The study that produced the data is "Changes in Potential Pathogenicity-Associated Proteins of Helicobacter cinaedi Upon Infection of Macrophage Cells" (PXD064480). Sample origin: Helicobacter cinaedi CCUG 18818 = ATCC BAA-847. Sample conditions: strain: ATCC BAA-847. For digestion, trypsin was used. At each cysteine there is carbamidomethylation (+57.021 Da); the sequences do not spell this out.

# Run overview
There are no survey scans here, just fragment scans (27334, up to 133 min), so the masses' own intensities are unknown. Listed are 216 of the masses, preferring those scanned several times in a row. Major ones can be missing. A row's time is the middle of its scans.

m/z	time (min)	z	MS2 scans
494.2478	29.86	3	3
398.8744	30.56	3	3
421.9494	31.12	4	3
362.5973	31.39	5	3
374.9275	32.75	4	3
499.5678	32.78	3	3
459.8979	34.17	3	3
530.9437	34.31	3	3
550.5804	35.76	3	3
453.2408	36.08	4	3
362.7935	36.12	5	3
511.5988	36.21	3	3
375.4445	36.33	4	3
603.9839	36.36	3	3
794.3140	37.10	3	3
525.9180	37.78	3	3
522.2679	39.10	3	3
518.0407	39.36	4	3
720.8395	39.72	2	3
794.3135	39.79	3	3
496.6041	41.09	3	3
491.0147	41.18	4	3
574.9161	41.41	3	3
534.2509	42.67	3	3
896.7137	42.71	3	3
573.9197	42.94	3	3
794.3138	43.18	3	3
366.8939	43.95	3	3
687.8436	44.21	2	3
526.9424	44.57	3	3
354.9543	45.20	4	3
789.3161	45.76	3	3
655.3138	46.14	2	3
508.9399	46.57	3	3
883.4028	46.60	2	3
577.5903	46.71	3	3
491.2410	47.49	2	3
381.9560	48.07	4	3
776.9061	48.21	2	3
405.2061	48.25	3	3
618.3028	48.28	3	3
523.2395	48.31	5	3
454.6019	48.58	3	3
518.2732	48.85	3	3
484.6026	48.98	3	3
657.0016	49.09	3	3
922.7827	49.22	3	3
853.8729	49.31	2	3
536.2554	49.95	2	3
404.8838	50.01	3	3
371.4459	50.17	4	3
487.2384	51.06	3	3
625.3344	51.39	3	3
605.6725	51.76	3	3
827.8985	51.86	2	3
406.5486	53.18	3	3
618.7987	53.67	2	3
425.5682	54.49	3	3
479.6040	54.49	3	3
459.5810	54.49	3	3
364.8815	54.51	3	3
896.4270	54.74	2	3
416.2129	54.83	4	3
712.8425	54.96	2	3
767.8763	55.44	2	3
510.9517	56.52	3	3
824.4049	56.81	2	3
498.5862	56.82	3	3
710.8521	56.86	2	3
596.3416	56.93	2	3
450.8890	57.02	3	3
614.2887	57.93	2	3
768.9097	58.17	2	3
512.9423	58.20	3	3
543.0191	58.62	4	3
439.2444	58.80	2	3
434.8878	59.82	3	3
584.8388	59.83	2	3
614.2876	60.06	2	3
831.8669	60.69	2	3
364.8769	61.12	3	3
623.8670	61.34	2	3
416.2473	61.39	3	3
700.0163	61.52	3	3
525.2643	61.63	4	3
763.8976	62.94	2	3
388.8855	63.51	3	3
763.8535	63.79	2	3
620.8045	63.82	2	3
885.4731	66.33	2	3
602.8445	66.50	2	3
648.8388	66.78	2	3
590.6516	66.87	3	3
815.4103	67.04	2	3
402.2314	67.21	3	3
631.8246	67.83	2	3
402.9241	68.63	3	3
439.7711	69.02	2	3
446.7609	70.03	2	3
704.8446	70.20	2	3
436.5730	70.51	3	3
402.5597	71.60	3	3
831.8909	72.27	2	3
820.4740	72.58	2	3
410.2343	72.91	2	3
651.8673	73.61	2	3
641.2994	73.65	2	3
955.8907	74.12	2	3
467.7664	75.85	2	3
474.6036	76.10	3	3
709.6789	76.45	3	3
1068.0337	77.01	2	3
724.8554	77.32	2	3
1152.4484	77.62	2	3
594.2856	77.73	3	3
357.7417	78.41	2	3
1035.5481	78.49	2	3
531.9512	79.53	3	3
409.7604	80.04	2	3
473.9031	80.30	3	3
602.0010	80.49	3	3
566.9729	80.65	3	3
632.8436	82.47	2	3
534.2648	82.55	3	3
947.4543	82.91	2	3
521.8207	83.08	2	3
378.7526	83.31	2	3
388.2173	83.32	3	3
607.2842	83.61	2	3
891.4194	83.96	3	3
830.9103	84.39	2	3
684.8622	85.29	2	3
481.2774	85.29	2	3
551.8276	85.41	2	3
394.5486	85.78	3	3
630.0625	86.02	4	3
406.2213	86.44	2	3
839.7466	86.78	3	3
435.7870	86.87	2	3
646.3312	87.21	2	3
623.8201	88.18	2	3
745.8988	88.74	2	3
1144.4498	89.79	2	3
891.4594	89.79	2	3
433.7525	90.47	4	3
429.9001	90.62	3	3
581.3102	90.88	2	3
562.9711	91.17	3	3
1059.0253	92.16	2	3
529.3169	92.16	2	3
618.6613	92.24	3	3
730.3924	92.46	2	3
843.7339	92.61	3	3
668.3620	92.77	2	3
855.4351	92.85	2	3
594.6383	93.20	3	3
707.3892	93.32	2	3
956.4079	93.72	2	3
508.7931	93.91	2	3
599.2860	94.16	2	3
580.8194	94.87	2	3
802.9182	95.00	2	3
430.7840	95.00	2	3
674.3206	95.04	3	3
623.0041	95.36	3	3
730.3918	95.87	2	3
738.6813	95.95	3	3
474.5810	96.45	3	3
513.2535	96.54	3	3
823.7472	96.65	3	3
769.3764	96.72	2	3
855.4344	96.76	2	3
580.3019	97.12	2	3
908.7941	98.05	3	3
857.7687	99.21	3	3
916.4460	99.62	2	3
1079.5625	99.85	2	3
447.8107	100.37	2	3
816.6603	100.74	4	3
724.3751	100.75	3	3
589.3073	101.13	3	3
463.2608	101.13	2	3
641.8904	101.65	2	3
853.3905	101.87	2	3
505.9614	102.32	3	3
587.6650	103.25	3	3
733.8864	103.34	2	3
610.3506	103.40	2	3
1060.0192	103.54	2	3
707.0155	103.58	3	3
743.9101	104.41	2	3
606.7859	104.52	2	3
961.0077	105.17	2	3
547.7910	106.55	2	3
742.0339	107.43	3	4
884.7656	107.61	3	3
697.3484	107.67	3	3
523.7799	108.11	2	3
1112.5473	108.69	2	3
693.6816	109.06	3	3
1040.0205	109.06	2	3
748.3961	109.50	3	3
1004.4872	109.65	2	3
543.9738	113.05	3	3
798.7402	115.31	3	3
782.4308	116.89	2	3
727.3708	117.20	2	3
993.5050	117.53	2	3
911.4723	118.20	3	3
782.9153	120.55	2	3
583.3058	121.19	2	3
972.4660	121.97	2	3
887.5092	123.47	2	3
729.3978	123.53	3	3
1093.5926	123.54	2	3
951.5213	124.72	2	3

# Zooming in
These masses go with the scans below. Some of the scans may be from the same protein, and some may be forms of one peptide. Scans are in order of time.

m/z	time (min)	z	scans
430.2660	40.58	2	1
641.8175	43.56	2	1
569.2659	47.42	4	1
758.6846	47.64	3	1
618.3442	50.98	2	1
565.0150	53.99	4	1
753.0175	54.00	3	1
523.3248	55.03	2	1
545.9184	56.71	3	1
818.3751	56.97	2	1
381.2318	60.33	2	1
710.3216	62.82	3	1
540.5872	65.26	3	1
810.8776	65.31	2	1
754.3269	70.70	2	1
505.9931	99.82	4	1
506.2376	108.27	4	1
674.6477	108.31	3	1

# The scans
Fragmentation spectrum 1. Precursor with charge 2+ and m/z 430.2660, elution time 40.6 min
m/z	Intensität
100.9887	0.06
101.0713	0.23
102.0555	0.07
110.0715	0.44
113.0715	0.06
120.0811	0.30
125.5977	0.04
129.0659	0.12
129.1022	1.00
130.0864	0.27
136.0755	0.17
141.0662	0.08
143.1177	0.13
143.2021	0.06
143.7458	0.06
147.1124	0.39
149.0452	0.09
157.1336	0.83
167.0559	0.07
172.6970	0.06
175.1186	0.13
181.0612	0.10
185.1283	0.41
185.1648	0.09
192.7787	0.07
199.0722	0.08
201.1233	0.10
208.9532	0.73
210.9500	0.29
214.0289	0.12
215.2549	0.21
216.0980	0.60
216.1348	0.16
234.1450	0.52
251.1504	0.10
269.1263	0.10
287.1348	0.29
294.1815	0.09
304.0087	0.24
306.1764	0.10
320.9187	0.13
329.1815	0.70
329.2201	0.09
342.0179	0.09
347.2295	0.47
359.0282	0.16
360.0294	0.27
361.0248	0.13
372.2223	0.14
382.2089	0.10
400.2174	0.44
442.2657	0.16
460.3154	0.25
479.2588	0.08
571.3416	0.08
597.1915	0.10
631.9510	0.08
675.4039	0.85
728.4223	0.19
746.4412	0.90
Interpreted peaks:
147.1124: y1 +K
234.1450: y2 +S
675.4039: y6
185.1283: b2 +AL
129.1022: y1-H2O
130.0864: y1-NH3
216.1348: y2-H2O
157.1336: a2
442.2657: internal KLAE
102.0555: immonium E
ID: ALKLAESK, speculative; alternatively ALAKELSK, speculative
Different peptides fit this precursor.

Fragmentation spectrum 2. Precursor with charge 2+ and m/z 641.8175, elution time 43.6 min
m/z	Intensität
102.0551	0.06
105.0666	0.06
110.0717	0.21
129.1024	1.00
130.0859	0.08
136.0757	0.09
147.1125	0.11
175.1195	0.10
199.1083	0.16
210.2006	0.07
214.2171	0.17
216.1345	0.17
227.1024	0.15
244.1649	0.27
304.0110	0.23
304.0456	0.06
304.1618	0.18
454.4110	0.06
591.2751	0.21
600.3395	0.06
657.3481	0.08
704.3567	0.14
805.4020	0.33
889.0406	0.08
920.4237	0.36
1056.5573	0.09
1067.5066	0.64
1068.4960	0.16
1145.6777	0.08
Interpreted peaks:
175.1195: y1 +R
304.1618: y2 +E
591.2751: y5 +SAE
704.3567: y6 +L
805.4020: y7 +T
920.4237: y8 +D
1067.5066: y9 +F
216.1345: b2 +SK
199.1083: b2-NH3
102.0551: immonium E
ID: SKFDTLSAEER, firm
Protein: 2-oxoglutarate-acceptor oxidoreductase subunit OorB (oorB, A0ABN0B8A6)

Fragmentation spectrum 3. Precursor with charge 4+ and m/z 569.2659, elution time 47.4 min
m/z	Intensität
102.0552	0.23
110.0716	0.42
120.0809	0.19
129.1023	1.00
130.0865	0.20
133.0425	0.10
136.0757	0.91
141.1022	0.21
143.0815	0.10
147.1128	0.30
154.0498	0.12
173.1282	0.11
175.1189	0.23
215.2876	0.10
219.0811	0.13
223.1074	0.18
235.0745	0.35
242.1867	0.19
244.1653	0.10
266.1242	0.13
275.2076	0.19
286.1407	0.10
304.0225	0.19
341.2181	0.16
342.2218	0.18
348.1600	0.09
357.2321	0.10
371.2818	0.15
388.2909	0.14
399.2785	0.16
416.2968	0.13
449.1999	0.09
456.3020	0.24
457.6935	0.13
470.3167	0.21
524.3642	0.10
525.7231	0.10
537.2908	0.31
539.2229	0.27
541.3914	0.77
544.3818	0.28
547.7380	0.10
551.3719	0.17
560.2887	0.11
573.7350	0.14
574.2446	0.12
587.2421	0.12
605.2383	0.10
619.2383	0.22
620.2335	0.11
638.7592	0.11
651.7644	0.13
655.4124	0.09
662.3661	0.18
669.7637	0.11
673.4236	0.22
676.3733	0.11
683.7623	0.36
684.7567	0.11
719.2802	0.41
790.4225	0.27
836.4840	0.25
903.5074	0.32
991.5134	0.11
Interpreted peaks:
147.1128: y1 +K
275.2076: y2 +K
388.2909: y3 +I
544.3818: y5 +GV
673.4236: y6 +E
836.4840: y7 +Y
266.1242: b2 +HQ
457.6935: b7++
539.2229: b8++ +Y
619.2383: b9++ +C
683.7623: b10++ +E
719.2802: b11++ +A
129.1023: y1-H2O
130.0865: y1-NH3
655.4124: y6-H2O
286.1407: internal EGV
449.1999: internal YEGV
102.0552: immonium E
110.0716: immonium H
133.0425: immonium C(cam)
136.0757: immonium Y
ID: HQTDRM(+15.99)EYCEAYEGVIKK as its M+1 isotope, firm
Protein: 2-oxoglutarate-acceptor oxidoreductase subunit OorB (oorB, A0ABN0B8A6)

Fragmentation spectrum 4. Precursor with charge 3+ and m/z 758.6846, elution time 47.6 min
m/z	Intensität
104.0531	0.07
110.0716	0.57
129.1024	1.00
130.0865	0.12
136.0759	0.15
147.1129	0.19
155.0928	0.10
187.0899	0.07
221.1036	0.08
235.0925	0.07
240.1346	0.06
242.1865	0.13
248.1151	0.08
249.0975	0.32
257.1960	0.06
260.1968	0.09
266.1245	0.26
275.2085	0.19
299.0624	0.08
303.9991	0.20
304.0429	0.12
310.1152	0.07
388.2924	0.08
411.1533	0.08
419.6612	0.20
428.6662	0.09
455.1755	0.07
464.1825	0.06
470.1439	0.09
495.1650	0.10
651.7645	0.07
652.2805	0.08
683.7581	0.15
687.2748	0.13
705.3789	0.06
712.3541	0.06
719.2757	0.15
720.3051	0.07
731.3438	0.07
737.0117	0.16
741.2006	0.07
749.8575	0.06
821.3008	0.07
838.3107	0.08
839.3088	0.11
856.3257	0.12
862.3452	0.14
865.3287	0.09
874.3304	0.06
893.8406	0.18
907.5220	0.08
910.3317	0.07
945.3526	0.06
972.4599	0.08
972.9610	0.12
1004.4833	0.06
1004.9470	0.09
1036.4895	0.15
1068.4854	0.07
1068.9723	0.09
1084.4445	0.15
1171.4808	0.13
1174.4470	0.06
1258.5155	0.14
Interpreted peaks:
147.1129: y1 +K
275.2085: y2 +K
388.2924: y3 +I
907.5220: y8
1068.4854: y17++
266.1245: b2 +HQ
683.7581: b10++
719.2757: b11++ +A
865.3287: b13++ +YE
893.8406: b14++ +G
129.1024: y1-H2O
130.0865: y1-NH3
257.1960: y2-H2O
1036.4895: y17-CH4SO++
248.1151: b2-H2O
249.0975: b2-NH3
464.1825: b4-H2O
856.3257: b13-H2O++
737.0117: prec-CH4SO+++
104.0531: immonium M
110.0716: immonium H
136.0759: immonium Y
ID: HQTDRM(+15.99)EYCEAYEGVIKK as its M+1 isotope, firm
Protein: 2-oxoglutarate-acceptor oxidoreductase subunit OorB (oorB, A0ABN0B8A6)

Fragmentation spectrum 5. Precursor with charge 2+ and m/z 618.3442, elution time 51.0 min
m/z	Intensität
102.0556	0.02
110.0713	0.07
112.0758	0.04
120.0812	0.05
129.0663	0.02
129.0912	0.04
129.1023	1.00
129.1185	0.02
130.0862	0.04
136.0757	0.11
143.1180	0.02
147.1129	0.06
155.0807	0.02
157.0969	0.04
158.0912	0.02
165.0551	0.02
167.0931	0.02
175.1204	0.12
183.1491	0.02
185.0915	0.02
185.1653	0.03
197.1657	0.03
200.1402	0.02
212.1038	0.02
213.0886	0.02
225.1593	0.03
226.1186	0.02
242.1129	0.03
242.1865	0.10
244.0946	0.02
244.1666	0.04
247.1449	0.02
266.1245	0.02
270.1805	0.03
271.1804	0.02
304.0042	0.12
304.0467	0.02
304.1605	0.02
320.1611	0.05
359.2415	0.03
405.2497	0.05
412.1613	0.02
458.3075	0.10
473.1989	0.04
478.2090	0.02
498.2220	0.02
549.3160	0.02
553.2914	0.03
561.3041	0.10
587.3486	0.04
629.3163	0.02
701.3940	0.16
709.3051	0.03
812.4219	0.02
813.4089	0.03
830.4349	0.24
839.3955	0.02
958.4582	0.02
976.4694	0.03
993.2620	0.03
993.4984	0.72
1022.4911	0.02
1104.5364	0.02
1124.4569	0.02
Interpreted peaks: no ion series assigned
ID: unassigned

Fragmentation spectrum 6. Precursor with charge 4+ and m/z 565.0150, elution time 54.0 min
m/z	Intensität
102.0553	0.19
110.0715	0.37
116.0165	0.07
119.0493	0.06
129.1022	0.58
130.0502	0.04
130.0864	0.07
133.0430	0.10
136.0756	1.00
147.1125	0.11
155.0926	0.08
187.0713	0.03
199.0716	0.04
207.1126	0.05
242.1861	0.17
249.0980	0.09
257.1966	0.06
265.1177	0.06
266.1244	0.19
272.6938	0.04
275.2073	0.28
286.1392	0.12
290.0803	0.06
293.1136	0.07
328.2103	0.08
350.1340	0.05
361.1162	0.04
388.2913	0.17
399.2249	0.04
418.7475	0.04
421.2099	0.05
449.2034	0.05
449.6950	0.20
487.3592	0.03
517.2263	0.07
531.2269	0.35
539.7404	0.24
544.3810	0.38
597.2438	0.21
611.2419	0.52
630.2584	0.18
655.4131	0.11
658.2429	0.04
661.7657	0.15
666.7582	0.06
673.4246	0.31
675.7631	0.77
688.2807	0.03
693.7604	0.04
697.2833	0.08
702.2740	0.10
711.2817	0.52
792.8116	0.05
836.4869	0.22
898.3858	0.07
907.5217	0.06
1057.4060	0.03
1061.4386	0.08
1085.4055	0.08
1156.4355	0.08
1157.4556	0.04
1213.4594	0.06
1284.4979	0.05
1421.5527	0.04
Interpreted peaks:
147.1125: y1 +K
275.2073: y2 +K
388.2913: y3 +I
487.3592: y4 +V
544.3810: y5 +G
272.6938: y5++
673.4246: y6 +E
836.4869: y7 +Y
418.7475: y7++
907.5217: y8 +A
266.1244: b2 +HQ
898.3858: b7
449.6950: b7++
1061.4386: b8 +Y
531.2269: b8++
611.2419: b9++ +C
675.7631: b10++ +E
1421.5527: b11 +A
711.2817: b11++
792.8116: b12++ +Y
129.1022: y1-H2O
130.0864: y1-NH3
257.1966: y2-H2O
655.4131: y6-H2O
328.2103: y6-H2O++
249.0980: b2-NH3
666.7582: b10-H2O++
702.2740: b11-H2O++
187.0713: internal EG
242.1861: internal IK
265.1177: internal EY-CO
286.1392: internal EGV
290.0803: internal CE
293.1136: internal EY
350.1340: internal YEG
361.1162: internal CEA
399.2249: internal EGVI
449.2034: internal YEGV
102.0553: immonium E
110.0715: immonium H
133.0430: immonium C(cam)
136.0756: immonium Y
ID: HQTDRMEYCEAYEGVIKK, firm
Protein: 2-oxoglutarate-acceptor oxidoreductase subunit OorB (oorB, A0ABN0B8A6)

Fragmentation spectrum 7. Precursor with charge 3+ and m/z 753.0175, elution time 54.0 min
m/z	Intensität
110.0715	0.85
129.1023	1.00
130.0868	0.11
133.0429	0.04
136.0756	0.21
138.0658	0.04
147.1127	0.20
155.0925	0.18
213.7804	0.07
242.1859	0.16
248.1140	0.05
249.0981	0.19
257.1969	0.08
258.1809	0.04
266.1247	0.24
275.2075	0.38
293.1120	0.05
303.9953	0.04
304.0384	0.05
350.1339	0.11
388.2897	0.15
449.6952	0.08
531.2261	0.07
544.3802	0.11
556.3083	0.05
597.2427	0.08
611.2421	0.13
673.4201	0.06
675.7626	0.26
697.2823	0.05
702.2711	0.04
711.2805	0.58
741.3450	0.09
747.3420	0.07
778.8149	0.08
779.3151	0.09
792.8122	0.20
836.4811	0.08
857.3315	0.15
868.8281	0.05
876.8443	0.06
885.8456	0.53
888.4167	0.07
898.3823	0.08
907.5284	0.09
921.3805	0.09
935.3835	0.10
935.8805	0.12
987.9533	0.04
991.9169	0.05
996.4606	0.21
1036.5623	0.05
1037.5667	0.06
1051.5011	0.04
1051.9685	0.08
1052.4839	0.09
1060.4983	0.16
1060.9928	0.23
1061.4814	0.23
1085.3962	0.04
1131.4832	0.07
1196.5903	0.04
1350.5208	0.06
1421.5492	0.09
The same neutral mass as scan 6, at another charge and at about the same time. Shared peaks include scan 6's b12++, y1, y2, y3, y5, y6, y7 and y8.
Interpreted peaks:
147.1127: y1 +K
275.2075: y2 +K
388.2897: y3 +I
544.3802: y5 +GV
673.4201: y6 +E
836.4811: y7 +Y
907.5284: y8 +A
1036.5623: y9 +E
1196.5903: y10 +C
888.4167: y14++
996.4606: y16++ +TD
1060.4983: y17++ +Q
266.1247: b2 +HQ
898.3823: b7
449.6952: b7++
531.2261: b8++ +Y
611.2421: b9++ +C
1350.5208: b10 +E
675.7626: b10++
1421.5492: b11 +A
711.2805: b11++
792.8122: b12++ +Y
857.3315: b13++ +E
885.8456: b14++ +G
935.3835: b15++ +V
991.9169: b16++ +I
129.1023: y1-H2O
130.0868: y1-NH3
257.1969: y2-H2O
258.1809: y2-NH3
987.9533: y16-NH3++
1051.9685: y17-NH3++
248.1140: b2-H2O
249.0981: b2-NH3
702.2711: b11-H2O++
876.8443: b14-H2O++
747.3420: prec-NH3+++
242.1859: internal IK
293.1120: internal EY
350.1339: internal YEG
110.0715: immonium H
133.0429: immonium C(cam)
136.0756: immonium Y
935.8805: b15++ isotope
1037.5667: y9 isotope
1060.9928: y17++ isotope
ID: HQTDRMEYCEAYEGVIKK, firm
Protein: 2-oxoglutarate-acceptor oxidoreductase subunit OorB (oorB, A0ABN0B8A6)

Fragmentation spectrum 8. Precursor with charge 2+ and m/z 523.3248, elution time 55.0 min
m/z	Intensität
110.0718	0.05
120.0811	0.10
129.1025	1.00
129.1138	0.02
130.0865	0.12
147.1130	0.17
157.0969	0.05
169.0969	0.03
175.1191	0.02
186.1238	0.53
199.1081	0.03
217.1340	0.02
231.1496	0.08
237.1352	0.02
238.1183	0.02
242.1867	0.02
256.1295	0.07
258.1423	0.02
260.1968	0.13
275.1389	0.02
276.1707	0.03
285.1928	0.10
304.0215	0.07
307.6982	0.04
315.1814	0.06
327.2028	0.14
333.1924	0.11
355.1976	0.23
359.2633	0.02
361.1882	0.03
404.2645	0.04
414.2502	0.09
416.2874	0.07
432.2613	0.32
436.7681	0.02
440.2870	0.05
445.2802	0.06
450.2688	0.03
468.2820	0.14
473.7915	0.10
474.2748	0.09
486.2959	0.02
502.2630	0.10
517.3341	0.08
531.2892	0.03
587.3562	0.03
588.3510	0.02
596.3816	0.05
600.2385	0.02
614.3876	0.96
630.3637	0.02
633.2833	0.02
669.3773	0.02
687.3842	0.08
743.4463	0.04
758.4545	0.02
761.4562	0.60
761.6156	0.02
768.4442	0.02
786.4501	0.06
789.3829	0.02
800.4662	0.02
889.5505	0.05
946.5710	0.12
Interpreted peaks:
147.1130: y1 +K
260.1968: y2 +L
359.2633: y3 +V
416.2874: y4 +G
517.3341: y5 +T
614.3876: y6 +P
307.6982: y6++
761.4562: y7 +F
889.5505: y8 +K
445.2802: y8++
946.5710: y9 +G
473.7915: y9++
157.0969: b2 +VG
285.1928: b3 +K
432.2613: b4 +F
630.3637: b6 +PT
687.3842: b7 +G
786.4501: b8 +V
450.2688: b9++ +L
130.0865: y1-NH3
242.1867: y2-H2O
596.3816: y6-H2O
743.4463: y7-H2O
436.7681: y8-NH3++
414.2502: b4-H2O
669.3773: b7-H2O
768.4442: b8-H2O
129.1025: a2
404.2645: a4
758.4545: a8
186.1238: internal GK
199.1081: internal PT
238.1183: internal PTG-H2O
256.1295: internal PTG
276.1707: internal KF
333.1924: internal GKF
355.1976: internal PTGV
468.2820: internal PTGVL
474.2748: internal KFPT
120.0811: immonium F
ID: VGKFPTGVLK, firm
Protein: 2-oxoglutarate-acceptor oxidoreductase subunit OorB (oorB, A0ABN0B8A6)

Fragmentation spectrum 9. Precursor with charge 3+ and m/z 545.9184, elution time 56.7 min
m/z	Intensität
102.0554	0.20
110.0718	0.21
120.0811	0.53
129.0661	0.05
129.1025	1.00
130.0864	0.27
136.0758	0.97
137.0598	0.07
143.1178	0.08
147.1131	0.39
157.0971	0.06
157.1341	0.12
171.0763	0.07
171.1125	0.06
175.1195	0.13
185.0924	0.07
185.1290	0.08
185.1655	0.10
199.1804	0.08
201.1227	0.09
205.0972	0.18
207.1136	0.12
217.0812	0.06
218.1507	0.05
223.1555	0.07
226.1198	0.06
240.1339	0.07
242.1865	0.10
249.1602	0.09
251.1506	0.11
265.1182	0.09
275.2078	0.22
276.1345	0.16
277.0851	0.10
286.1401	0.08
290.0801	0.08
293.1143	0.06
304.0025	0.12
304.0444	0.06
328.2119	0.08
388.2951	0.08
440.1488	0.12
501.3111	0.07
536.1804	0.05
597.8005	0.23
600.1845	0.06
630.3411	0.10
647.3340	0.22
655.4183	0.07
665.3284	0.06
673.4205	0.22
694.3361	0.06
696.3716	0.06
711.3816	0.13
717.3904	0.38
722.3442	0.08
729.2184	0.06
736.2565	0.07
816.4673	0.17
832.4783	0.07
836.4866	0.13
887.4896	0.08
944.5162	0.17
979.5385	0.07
Compared with scan 7, this peptide measures about 621.30 Da lighter. Shared peaks include that scan's y1, y2, y3, y6 and y7. Moved by the same mass: that scan's b7 to 277.0851 (b2 here), b10 to 729.2184 (b5 here).
Interpreted peaks:
147.1131: y1 +K
275.2078: y2 +K
388.2951: y3 +I
673.4205: y6 +EGV
836.4866: y7 +Y
277.0851: b2 +M(+15.99)E
440.1488: b3 +Y
600.1845: b4 +C
729.2184: b5 +E
129.1025: y1-H2O
130.0864: y1-NH3
655.4183: y6-H2O
328.2119: y6-H2O++
536.1804: b4-CH4SO
736.2565: b6-CH4SO
286.1401: internal EGV
102.0554: immonium E
136.0758: immonium Y
ID: M(+15.99)EYCEAYEGVIKK, firm
Protein: 2-oxoglutarate-acceptor oxidoreductase subunit OorB (oorB, A0ABN0B8A6)

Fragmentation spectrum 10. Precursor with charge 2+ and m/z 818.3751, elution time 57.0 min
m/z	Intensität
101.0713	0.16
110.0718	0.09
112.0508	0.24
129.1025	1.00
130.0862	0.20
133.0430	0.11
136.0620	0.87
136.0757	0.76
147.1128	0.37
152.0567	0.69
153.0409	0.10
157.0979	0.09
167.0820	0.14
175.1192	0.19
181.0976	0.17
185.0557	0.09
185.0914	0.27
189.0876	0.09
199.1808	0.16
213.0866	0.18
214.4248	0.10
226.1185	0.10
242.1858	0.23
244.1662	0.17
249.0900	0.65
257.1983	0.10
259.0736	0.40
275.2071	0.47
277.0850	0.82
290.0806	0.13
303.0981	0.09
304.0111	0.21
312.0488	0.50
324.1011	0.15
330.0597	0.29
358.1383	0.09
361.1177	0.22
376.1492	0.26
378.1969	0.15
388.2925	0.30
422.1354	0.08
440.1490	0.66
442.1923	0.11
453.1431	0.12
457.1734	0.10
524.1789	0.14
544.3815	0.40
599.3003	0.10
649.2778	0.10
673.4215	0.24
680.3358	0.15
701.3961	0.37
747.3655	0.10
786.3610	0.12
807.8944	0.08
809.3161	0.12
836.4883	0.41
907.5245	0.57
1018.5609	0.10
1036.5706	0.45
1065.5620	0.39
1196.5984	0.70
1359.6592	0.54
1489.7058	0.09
Same neutral mass as scan 9, at another charge and at about the same time. Recurring here: that scan's b2, b3, y1, y2, y3, y6 and y7.
Interpreted peaks:
147.1128: y1 +K
275.2071: y2 +K
388.2925: y3 +I
544.3815: y5 +GV
673.4215: y6 +E
836.4883: y7 +Y
907.5245: y8 +A
1036.5706: y9 +E
1196.5984: y10 +C
1359.6592: y11 +Y
680.3358: y11++
277.0850: b2 +M(+15.99)E
440.1490: b3 +Y
129.1025: y1-H2O
130.0862: y1-NH3
257.1983: y2-H2O
1018.5609: y9-H2O
213.0866: b2-CH4SO
259.0736: b2-H2O
376.1492: b3-CH4SO
422.1354: b3-H2O
249.0900: a2
157.0979: internal GV
242.1858: internal IK
290.0806: internal CE
324.1011: internal YC
361.1177: internal CEA
453.1431: internal EYC
524.1789: internal YCEA
133.0430: immonium C(cam)
136.0757: immonium Y
ID: M(+15.99)EYCEAYEGVIKK, firm
Protein: 2-oxoglutarate-acceptor oxidoreductase subunit OorB (oorB, A0ABN0B8A6)

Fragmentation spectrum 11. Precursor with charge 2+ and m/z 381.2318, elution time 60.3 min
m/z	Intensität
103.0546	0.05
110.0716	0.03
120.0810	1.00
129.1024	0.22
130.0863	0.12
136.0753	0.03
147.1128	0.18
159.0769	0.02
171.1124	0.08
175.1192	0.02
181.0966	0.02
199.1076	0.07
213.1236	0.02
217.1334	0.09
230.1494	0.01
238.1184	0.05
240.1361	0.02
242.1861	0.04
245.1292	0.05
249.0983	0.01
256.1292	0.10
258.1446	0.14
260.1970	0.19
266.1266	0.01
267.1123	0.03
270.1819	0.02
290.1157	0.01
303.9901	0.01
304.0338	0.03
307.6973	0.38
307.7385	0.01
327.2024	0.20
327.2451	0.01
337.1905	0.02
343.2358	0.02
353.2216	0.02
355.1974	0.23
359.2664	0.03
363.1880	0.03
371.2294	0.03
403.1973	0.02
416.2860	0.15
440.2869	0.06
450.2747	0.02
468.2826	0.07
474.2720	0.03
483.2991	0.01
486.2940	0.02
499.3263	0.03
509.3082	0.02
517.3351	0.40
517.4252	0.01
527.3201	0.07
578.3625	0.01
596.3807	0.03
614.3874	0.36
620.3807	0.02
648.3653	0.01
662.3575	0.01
Against scan 8, the neutral mass is about 284.19 Da lighter. Recurring here: that scan's y1, y2, y3, y4, y5, y6 and y6++. Shifted by that mass: scan 8's b7 to 403.1973 (b4 here).
Interpreted peaks:
147.1128: y1 +K
260.1970: y2 +L
359.2664: y3 +V
416.2860: y4 +G
517.3351: y5 +T
614.3874: y6 +P
307.6973: y6++
245.1292: b2 +FP
403.1973: b4 +TG
129.1024: y1-H2O
130.0863: y1-NH3
242.1861: y2-H2O
499.3263: y5-H2O
596.3807: y6-H2O
217.1334: a2
159.0769: internal TG
171.1124: internal PT-CO
181.0966: internal PT-H2O
199.1076: internal PT
238.1184: internal PTG-H2O
240.1361: internal TGV-H2O
256.1292: internal PTG
258.1446: internal TGV
270.1819: internal GVL
355.1974: internal PTGV
371.2294: internal TGVL
468.2826: internal PTGVL
120.0810: immonium F
ID: FPTGVLK, firm
Protein: 2-oxoglutarate-acceptor oxidoreductase subunit OorB (oorB, A0ABN0B8A6)

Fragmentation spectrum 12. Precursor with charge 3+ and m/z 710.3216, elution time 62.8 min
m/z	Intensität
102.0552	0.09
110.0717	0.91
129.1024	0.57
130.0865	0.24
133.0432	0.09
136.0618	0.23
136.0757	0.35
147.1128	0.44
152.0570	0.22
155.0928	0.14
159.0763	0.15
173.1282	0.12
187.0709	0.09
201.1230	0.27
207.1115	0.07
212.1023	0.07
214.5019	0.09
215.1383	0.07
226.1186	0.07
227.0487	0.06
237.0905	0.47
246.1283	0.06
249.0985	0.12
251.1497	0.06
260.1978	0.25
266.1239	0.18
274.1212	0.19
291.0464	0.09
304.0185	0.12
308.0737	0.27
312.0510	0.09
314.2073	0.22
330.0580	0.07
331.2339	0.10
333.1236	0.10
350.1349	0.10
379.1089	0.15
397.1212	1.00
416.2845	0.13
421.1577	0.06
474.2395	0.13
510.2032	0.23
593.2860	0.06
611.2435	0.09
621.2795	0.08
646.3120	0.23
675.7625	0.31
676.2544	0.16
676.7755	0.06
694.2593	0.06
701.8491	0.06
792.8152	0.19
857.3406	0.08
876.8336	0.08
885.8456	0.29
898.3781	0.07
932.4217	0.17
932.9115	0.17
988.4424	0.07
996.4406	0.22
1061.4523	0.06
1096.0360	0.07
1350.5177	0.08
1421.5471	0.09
Relative to scan 7, this peptide measures about 128.09 Da lighter. The peaks in common include that scan's b9++, b10, b10++, b11, b12++, b13++, b14++ and y1. Shifted by that mass, divided by the ion's charge: that scan's y3 to 260.1978 (y2 here), y5 to 416.2845 (y4 here), y16++ to 932.4217 (y15++ here), y17++ to 996.4406 (y16++ here).
Interpreted peaks:
147.1128: y1 +K
260.1978: y2 +I
416.2845: y4 +GV
932.4217: y15++
996.4406: y16++ +Q
266.1239: b2 +HQ
898.3781: b7
1061.4523: b8 +Y
611.2435: b9++ +C
1350.5177: b10 +E
675.7625: b10++
1421.5471: b11 +A
792.8152: b12++ +Y
857.3406: b13++ +E
885.8456: b14++ +G
129.1024: y1-H2O
130.0865: y1-NH3
249.0985: b2-NH3
621.2795: b5-NH3
876.8336: b14-H2O++
350.1349: internal YEG
102.0552: immonium E
110.0717: immonium H
133.0432: immonium C(cam)
136.0757: immonium Y
ID: HQTDRMEYCEAYEGVIK, firm
Protein: 2-oxoglutarate-acceptor oxidoreductase subunit OorB (oorB, A0ABN0B8A6)

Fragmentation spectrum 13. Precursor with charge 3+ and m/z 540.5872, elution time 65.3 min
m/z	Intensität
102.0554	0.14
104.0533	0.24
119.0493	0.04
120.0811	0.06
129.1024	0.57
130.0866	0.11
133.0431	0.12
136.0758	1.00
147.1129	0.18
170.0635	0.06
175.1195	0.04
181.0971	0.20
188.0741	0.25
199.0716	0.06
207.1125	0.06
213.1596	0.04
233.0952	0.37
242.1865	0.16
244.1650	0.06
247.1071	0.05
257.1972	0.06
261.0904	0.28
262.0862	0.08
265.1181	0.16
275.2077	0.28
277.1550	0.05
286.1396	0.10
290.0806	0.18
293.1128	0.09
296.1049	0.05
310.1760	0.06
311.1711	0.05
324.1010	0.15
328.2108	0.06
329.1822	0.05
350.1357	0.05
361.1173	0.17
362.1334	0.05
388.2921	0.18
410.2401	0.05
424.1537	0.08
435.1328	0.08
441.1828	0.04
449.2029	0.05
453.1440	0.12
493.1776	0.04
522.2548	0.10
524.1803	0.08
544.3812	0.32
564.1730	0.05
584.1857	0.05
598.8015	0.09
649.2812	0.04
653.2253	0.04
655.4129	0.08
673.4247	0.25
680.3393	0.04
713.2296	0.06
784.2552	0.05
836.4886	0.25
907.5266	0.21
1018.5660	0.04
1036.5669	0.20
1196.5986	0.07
Relative to scan 9, this peptide measures about 15.99 Da lighter. The peaks in common include that scan's y1, y2, y3, y6 and y7. Moved by the same mass: that scan's b2 to 261.0904, b3 to 424.1537, b4 to 584.1857, b5 to 713.2296.
Interpreted peaks:
147.1129: y1 +K
275.2077: y2 +K
388.2921: y3 +I
544.3812: y5 +GV
673.4247: y6 +E
836.4886: y7 +Y
907.5266: y8 +A
1036.5669: y9 +E
1196.5986: y10 +C
598.8015: y10++
680.3393: y11++ +Y
261.0904: b2 +ME
424.1537: b3 +Y
584.1857: b4 +C
713.2296: b5 +E
129.1024: y1-H2O
130.0866: y1-NH3
257.1972: y2-H2O
655.4129: y6-H2O
328.2108: y6-H2O++
1018.5660: y9-H2O
233.0952: a2
213.1596: internal VI
242.1865: internal IK
262.0862: internal CE-CO
265.1181: internal EY-CO
286.1396: internal EGV
290.0806: internal CE
293.1128: internal EY
296.1049: internal YC-CO
324.1010: internal YC
350.1357: internal YEG
361.1173: internal CEA
435.1328: internal EYC-H2O
449.2029: internal YEGV
453.1440: internal EYC
524.1803: internal YCEA
102.0554: immonium E
104.0533: immonium M
133.0431: immonium C(cam)
136.0758: immonium Y
ID: MEYCEAYEGVIKK, firm
Protein: 2-oxoglutarate-acceptor oxidoreductase subunit OorB (oorB, A0ABN0B8A6)

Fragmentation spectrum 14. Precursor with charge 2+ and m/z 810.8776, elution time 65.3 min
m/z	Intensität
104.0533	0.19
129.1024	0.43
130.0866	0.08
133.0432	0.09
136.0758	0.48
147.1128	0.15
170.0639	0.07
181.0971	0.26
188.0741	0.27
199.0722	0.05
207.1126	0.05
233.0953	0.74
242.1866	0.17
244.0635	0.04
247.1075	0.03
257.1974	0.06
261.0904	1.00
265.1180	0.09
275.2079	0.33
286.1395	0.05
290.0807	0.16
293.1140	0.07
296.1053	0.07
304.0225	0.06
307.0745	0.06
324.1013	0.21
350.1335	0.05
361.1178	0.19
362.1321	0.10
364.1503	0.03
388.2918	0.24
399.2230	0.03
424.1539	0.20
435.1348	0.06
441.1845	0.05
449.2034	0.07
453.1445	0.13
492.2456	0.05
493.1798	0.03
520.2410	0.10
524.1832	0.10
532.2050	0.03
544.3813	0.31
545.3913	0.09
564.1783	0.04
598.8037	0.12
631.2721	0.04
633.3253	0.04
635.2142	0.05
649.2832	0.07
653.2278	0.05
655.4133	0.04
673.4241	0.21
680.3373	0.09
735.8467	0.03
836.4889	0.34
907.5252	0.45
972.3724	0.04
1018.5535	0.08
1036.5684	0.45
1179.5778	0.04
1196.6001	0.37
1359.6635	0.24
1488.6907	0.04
Interpreted peaks:
147.1128: y1 +K
275.2079: y2 +K
388.2918: y3 +I
544.3813: y5 +GV
673.4241: y6 +E
836.4889: y7 +Y
907.5252: y8 +A
1036.5684: y9 +E
1196.6001: y10 +C
598.8037: y10++
1359.6635: y11 +Y
680.3373: y11++
261.0904: b2 +ME
424.1539: b3 +Y
129.1024: y1-H2O
130.0866: y1-NH3
257.1974: y2-H2O
655.4133: y6-H2O
1018.5535: y9-H2O
1179.5778: y10-NH3
735.8467: y12-H2O++
233.0953: a2
242.1866: internal IK
265.1180: internal EY-CO
286.1395: internal EGV
290.0807: internal CE
293.1140: internal EY
296.1053: internal YC-CO
324.1013: internal YC
350.1335: internal YEG
361.1178: internal CEA
364.1503: internal EAY
399.2230: internal EGVI
435.1348: internal EYC-H2O
449.2034: internal YEGV
453.1445: internal EYC
524.1832: internal YCEA
104.0533: immonium M
133.0432: immonium C(cam)
136.0758: immonium Y
ID: MEYCEAYEGVIKK as its M+1 isotope, firm
Protein: 2-oxoglutarate-acceptor oxidoreductase subunit OorB (oorB, A0ABN0B8A6)

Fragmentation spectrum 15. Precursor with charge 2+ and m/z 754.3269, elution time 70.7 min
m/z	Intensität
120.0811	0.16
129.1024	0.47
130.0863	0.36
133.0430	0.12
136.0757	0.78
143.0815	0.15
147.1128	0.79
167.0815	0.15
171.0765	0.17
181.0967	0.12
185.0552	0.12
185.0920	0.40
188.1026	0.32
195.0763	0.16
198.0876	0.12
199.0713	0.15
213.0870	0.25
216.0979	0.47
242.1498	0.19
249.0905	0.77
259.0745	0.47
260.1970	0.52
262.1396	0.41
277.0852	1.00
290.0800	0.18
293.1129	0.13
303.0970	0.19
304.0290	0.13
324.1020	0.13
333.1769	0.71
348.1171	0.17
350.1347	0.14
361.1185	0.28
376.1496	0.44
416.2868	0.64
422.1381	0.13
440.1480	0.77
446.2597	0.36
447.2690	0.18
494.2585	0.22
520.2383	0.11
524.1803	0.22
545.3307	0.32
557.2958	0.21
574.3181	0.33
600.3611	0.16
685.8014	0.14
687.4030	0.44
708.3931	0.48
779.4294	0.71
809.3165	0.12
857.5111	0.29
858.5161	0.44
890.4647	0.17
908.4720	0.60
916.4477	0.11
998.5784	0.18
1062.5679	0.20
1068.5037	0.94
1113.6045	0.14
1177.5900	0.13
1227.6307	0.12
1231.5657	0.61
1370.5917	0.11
Relative to scan 9, the neutral mass is about 128.09 Da lighter. Recurring here: that scan's b2, b3 and y1. Shifted by that mass: that scan's y3 to 260.1970 (y2 here), y6 to 545.3307 (y5 here), y7 to 708.3931 (y6 here).
Interpreted peaks:
147.1128: y1 +K
260.1970: y2 +I
416.2868: y4 +GV
545.3307: y5 +E
708.3931: y6 +Y
779.4294: y7 +A
908.4720: y8 +E
1068.5037: y9 +C
1231.5657: y10 +Y
277.0852: b2 +M(+15.99)E
440.1480: b3 +Y
129.1024: y1-H2O
130.0863: y1-NH3
890.4647: y8-H2O
213.0870: b2-CH4SO
259.0745: b2-H2O
376.1496: b3-CH4SO
422.1381: b3-H2O
249.0905: a2
290.0800: internal CE
293.1129: internal EY
324.1020: internal YC
350.1347: internal YEG
361.1185: internal CEA
524.1803: internal YCEA
133.0430: immonium C(cam)
136.0757: immonium Y
ID: M(+15.99)EYCEAYEGVIK, firm
Protein: 2-oxoglutarate-acceptor oxidoreductase subunit OorB (oorB, A0ABN0B8A6)
Likely interfering peptide: NTNDGM(+15.99)GIIQIADK (2+), giving b2 216.0979, y2 262.1396, y3 333.1769, y4 446.2597, y5 574.3181, y6 687.4030, y8 857.5111

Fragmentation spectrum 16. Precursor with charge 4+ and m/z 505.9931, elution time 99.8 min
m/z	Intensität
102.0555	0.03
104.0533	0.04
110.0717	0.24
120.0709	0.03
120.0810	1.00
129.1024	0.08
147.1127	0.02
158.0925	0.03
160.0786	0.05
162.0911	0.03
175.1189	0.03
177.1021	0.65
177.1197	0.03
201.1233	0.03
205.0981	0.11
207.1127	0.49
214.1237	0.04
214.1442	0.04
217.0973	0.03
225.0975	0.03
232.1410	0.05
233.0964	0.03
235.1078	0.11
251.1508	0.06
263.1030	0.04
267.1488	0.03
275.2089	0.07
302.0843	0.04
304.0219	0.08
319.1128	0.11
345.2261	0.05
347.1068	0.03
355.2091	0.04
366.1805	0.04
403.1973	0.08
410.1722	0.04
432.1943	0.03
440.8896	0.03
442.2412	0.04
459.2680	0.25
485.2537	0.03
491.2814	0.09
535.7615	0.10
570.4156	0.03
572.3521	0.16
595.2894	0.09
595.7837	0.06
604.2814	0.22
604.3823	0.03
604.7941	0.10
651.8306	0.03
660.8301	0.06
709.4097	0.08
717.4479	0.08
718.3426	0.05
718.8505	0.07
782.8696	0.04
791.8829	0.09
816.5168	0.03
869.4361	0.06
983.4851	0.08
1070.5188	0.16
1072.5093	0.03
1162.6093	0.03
Interpreted peaks:
175.1189: y1 +R
232.1410: y2 +G
345.2261: y3 +L
459.2680: y4 +N
572.3521: y5 +I
709.4097: y6 +H
355.2091: y6++
869.4361: y7 +C
983.4851: y8 +N
1070.5188: y9 +S
535.7615: y9++
403.1973: y10+++ +H
660.8301: y11++ +I
440.8896: y11+++
718.3426: y12++ +D
791.8829: y13++ +F
205.0981: b2 +GF
158.0925: y1-NH3
442.2412: y4-NH3
595.2894: y10-H2O++
595.7837: y10-NH3++
651.8306: y11-H2O++
782.8696: y13-H2O++
177.1021: a2
207.1127: internal FS-CO
217.0973: internal FS-H2O
225.0975: internal HS
235.1078: internal FS
251.1508: internal IH
263.1030: internal FD
366.1805: internal DIH
410.1722: internal FFD
110.0717: immonium H
120.0810: immonium F
718.8505: y12++ isotope
ID: GFSFFDIHSNCHINLGR, firm
Protein: 2-oxoglutarate-acceptor oxidoreductase subunit OorB (oorB, A0ABN0B8A6)

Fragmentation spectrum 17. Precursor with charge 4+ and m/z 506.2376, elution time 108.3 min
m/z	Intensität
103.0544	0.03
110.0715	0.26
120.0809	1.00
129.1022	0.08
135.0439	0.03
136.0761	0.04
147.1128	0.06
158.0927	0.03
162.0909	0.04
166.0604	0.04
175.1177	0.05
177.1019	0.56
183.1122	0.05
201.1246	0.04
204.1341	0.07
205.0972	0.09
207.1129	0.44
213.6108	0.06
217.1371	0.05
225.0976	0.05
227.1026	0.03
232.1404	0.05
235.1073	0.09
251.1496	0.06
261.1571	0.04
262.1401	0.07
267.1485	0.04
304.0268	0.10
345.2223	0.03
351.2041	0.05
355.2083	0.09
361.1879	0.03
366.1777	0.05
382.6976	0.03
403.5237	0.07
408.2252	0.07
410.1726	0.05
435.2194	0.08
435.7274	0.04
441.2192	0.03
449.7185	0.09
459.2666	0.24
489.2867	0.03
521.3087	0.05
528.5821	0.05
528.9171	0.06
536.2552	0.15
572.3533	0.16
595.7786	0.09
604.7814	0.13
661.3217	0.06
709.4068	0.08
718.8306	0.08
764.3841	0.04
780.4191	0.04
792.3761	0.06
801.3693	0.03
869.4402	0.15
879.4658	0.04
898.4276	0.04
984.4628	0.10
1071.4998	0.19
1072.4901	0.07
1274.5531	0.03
Relative to scan 16, the neutral mass is about 0.98 Da heavier. Shared peaks include scan 16's y1, y2, y3, y4, y5, y6, y6++ and y7. Shifted by that mass, divided by the ion's charge: that scan's y8 to 984.4628, y9 to 1071.4998, y9++ to 536.2552, y10+++ to 403.5237, y11++ to 661.3217.
Interpreted peaks:
175.1177: y1 +R
232.1404: y2 +G
345.2223: y3 +L
459.2666: y4 +N
572.3533: y5 +I
709.4068: y6 +H
355.2083: y6++
869.4402: y7 +C
435.2194: y7++
984.4628: y8 +N(+0.98)
1071.4998: y9 +S
536.2552: y9++
604.7814: y10++ +H
403.5237: y10+++
661.3217: y11++ +I
441.2192: y11+++
718.8306: y12++ +D
792.3761: y13++ +F
528.5821: y13+++
205.0972: b2 +GF
158.0927: y1-NH3
595.7786: y10-H2O++
177.1019: a2
207.1129: internal FS-CO
225.0976: internal HS
235.1073: internal FS
251.1496: internal IH
366.1777: internal DIH
410.1726: internal FFD
110.0715: immonium H
120.0809: immonium F
528.9171: y13+++ isotope
ID: GFSFFDIHSN(+0.98)CHINLGR, firm
Protein: 2-oxoglutarate-acceptor oxidoreductase subunit OorB (oorB, A0ABN0B8A6)

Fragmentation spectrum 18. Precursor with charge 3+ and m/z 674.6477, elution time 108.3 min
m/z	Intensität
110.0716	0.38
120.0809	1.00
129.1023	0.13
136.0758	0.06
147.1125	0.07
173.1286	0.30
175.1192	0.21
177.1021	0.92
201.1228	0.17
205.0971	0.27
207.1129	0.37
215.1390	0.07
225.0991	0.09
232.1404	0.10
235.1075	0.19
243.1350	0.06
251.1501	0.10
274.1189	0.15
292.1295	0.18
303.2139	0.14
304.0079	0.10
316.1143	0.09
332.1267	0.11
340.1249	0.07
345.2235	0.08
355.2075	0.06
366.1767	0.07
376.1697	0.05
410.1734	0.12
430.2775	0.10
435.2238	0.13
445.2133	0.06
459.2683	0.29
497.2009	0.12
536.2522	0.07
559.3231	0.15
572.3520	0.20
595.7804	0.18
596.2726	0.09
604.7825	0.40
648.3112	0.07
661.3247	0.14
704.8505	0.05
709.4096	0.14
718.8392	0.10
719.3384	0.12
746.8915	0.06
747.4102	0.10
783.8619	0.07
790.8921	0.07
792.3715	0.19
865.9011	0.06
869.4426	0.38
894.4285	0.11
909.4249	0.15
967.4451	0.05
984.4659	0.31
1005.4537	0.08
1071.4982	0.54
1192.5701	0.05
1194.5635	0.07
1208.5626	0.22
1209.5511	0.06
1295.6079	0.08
The same neutral mass as scan 17, in a different charge state and at about the same time. The peaks in common include that scan's y7++, y8, y9, y9++, y10++, y11++, y12++ and y13++.
Interpreted peaks:
175.1192: y1 +R
232.1404: y2 +G
345.2235: y3 +L
459.2683: y4 +N
572.3520: y5 +I
709.4096: y6 +H
355.2075: y6++
869.4426: y7 +C
435.2238: y7++
984.4659: y8 +N(+0.98)
1071.4982: y9 +S
536.2522: y9++
1208.5626: y10 +H
604.7825: y10++
661.3247: y11++ +I
718.8392: y12++ +D
792.3715: y13++ +F
865.9011: y14++ +F
909.4249: y15++ +S
205.0971: b2 +GF
292.1295: b3 +S
967.4451: y8-NH3
595.7804: y10-H2O++
596.2726: y10-NH3++
783.8619: y13-NH3++
274.1189: b3-H2O
177.1021: a2
207.1129: internal FS-CO
225.0991: internal HS
235.1075: internal FS
251.1501: internal IH
340.1249: internal HSN(+0.98)
366.1767: internal DIH
410.1734: internal FFD
497.2009: internal SFFD
110.0716: immonium H
120.0809: immonium F
719.3384: y12++ isotope
ID: GFSFFDIHSN(+0.98)CHINLGR, firm
Protein: 2-oxoglutarate-acceptor oxidoreductase subunit OorB (oorB, A0ABN0B8A6)

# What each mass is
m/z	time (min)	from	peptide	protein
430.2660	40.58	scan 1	ALKLAESK (only a guess)	-
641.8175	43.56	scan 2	SKFDTLSAEER	oorB
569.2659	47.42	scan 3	HQTDRM(+15.99)EYCEAYEGVIKK as its M+1 isotope	oorB
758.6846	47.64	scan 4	HQTDRM(+15.99)EYCEAYEGVIKK as its M+1 isotope	oorB
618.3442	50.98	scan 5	no label	-
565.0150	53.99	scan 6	HQTDRMEYCEAYEGVIKK	oorB
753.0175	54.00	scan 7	HQTDRMEYCEAYEGVIKK	oorB
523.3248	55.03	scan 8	VGKFPTGVLK	oorB
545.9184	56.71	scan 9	M(+15.99)EYCEAYEGVIKK	oorB
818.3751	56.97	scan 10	M(+15.99)EYCEAYEGVIKK	oorB
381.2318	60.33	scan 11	FPTGVLK	oorB
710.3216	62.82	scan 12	HQTDRMEYCEAYEGVIK	oorB
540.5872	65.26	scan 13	MEYCEAYEGVIKK	oorB
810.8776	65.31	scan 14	MEYCEAYEGVIKK as its M+1 isotope	oorB
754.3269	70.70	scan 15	M(+15.99)EYCEAYEGVIK	oorB
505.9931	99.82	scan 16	GFSFFDIHSNCHINLGR	oorB
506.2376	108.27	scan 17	GFSFFDIHSN(+0.98)CHINLGR	oorB
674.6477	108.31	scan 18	GFSFFDIHSN(+0.98)CHINLGR	oorB

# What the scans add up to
- Scans 2, 3, 4, 6, 7, 8, 9, 10, 11, 12, 13, 14, 15, 16, 17 and 18: 8 peptides of 2-oxoglutarate-acceptor oxidoreductase subunit OorB (oorB, A0ABN0B8A6). These scans cover residues 192-208 and 230-268 of its 275 residues.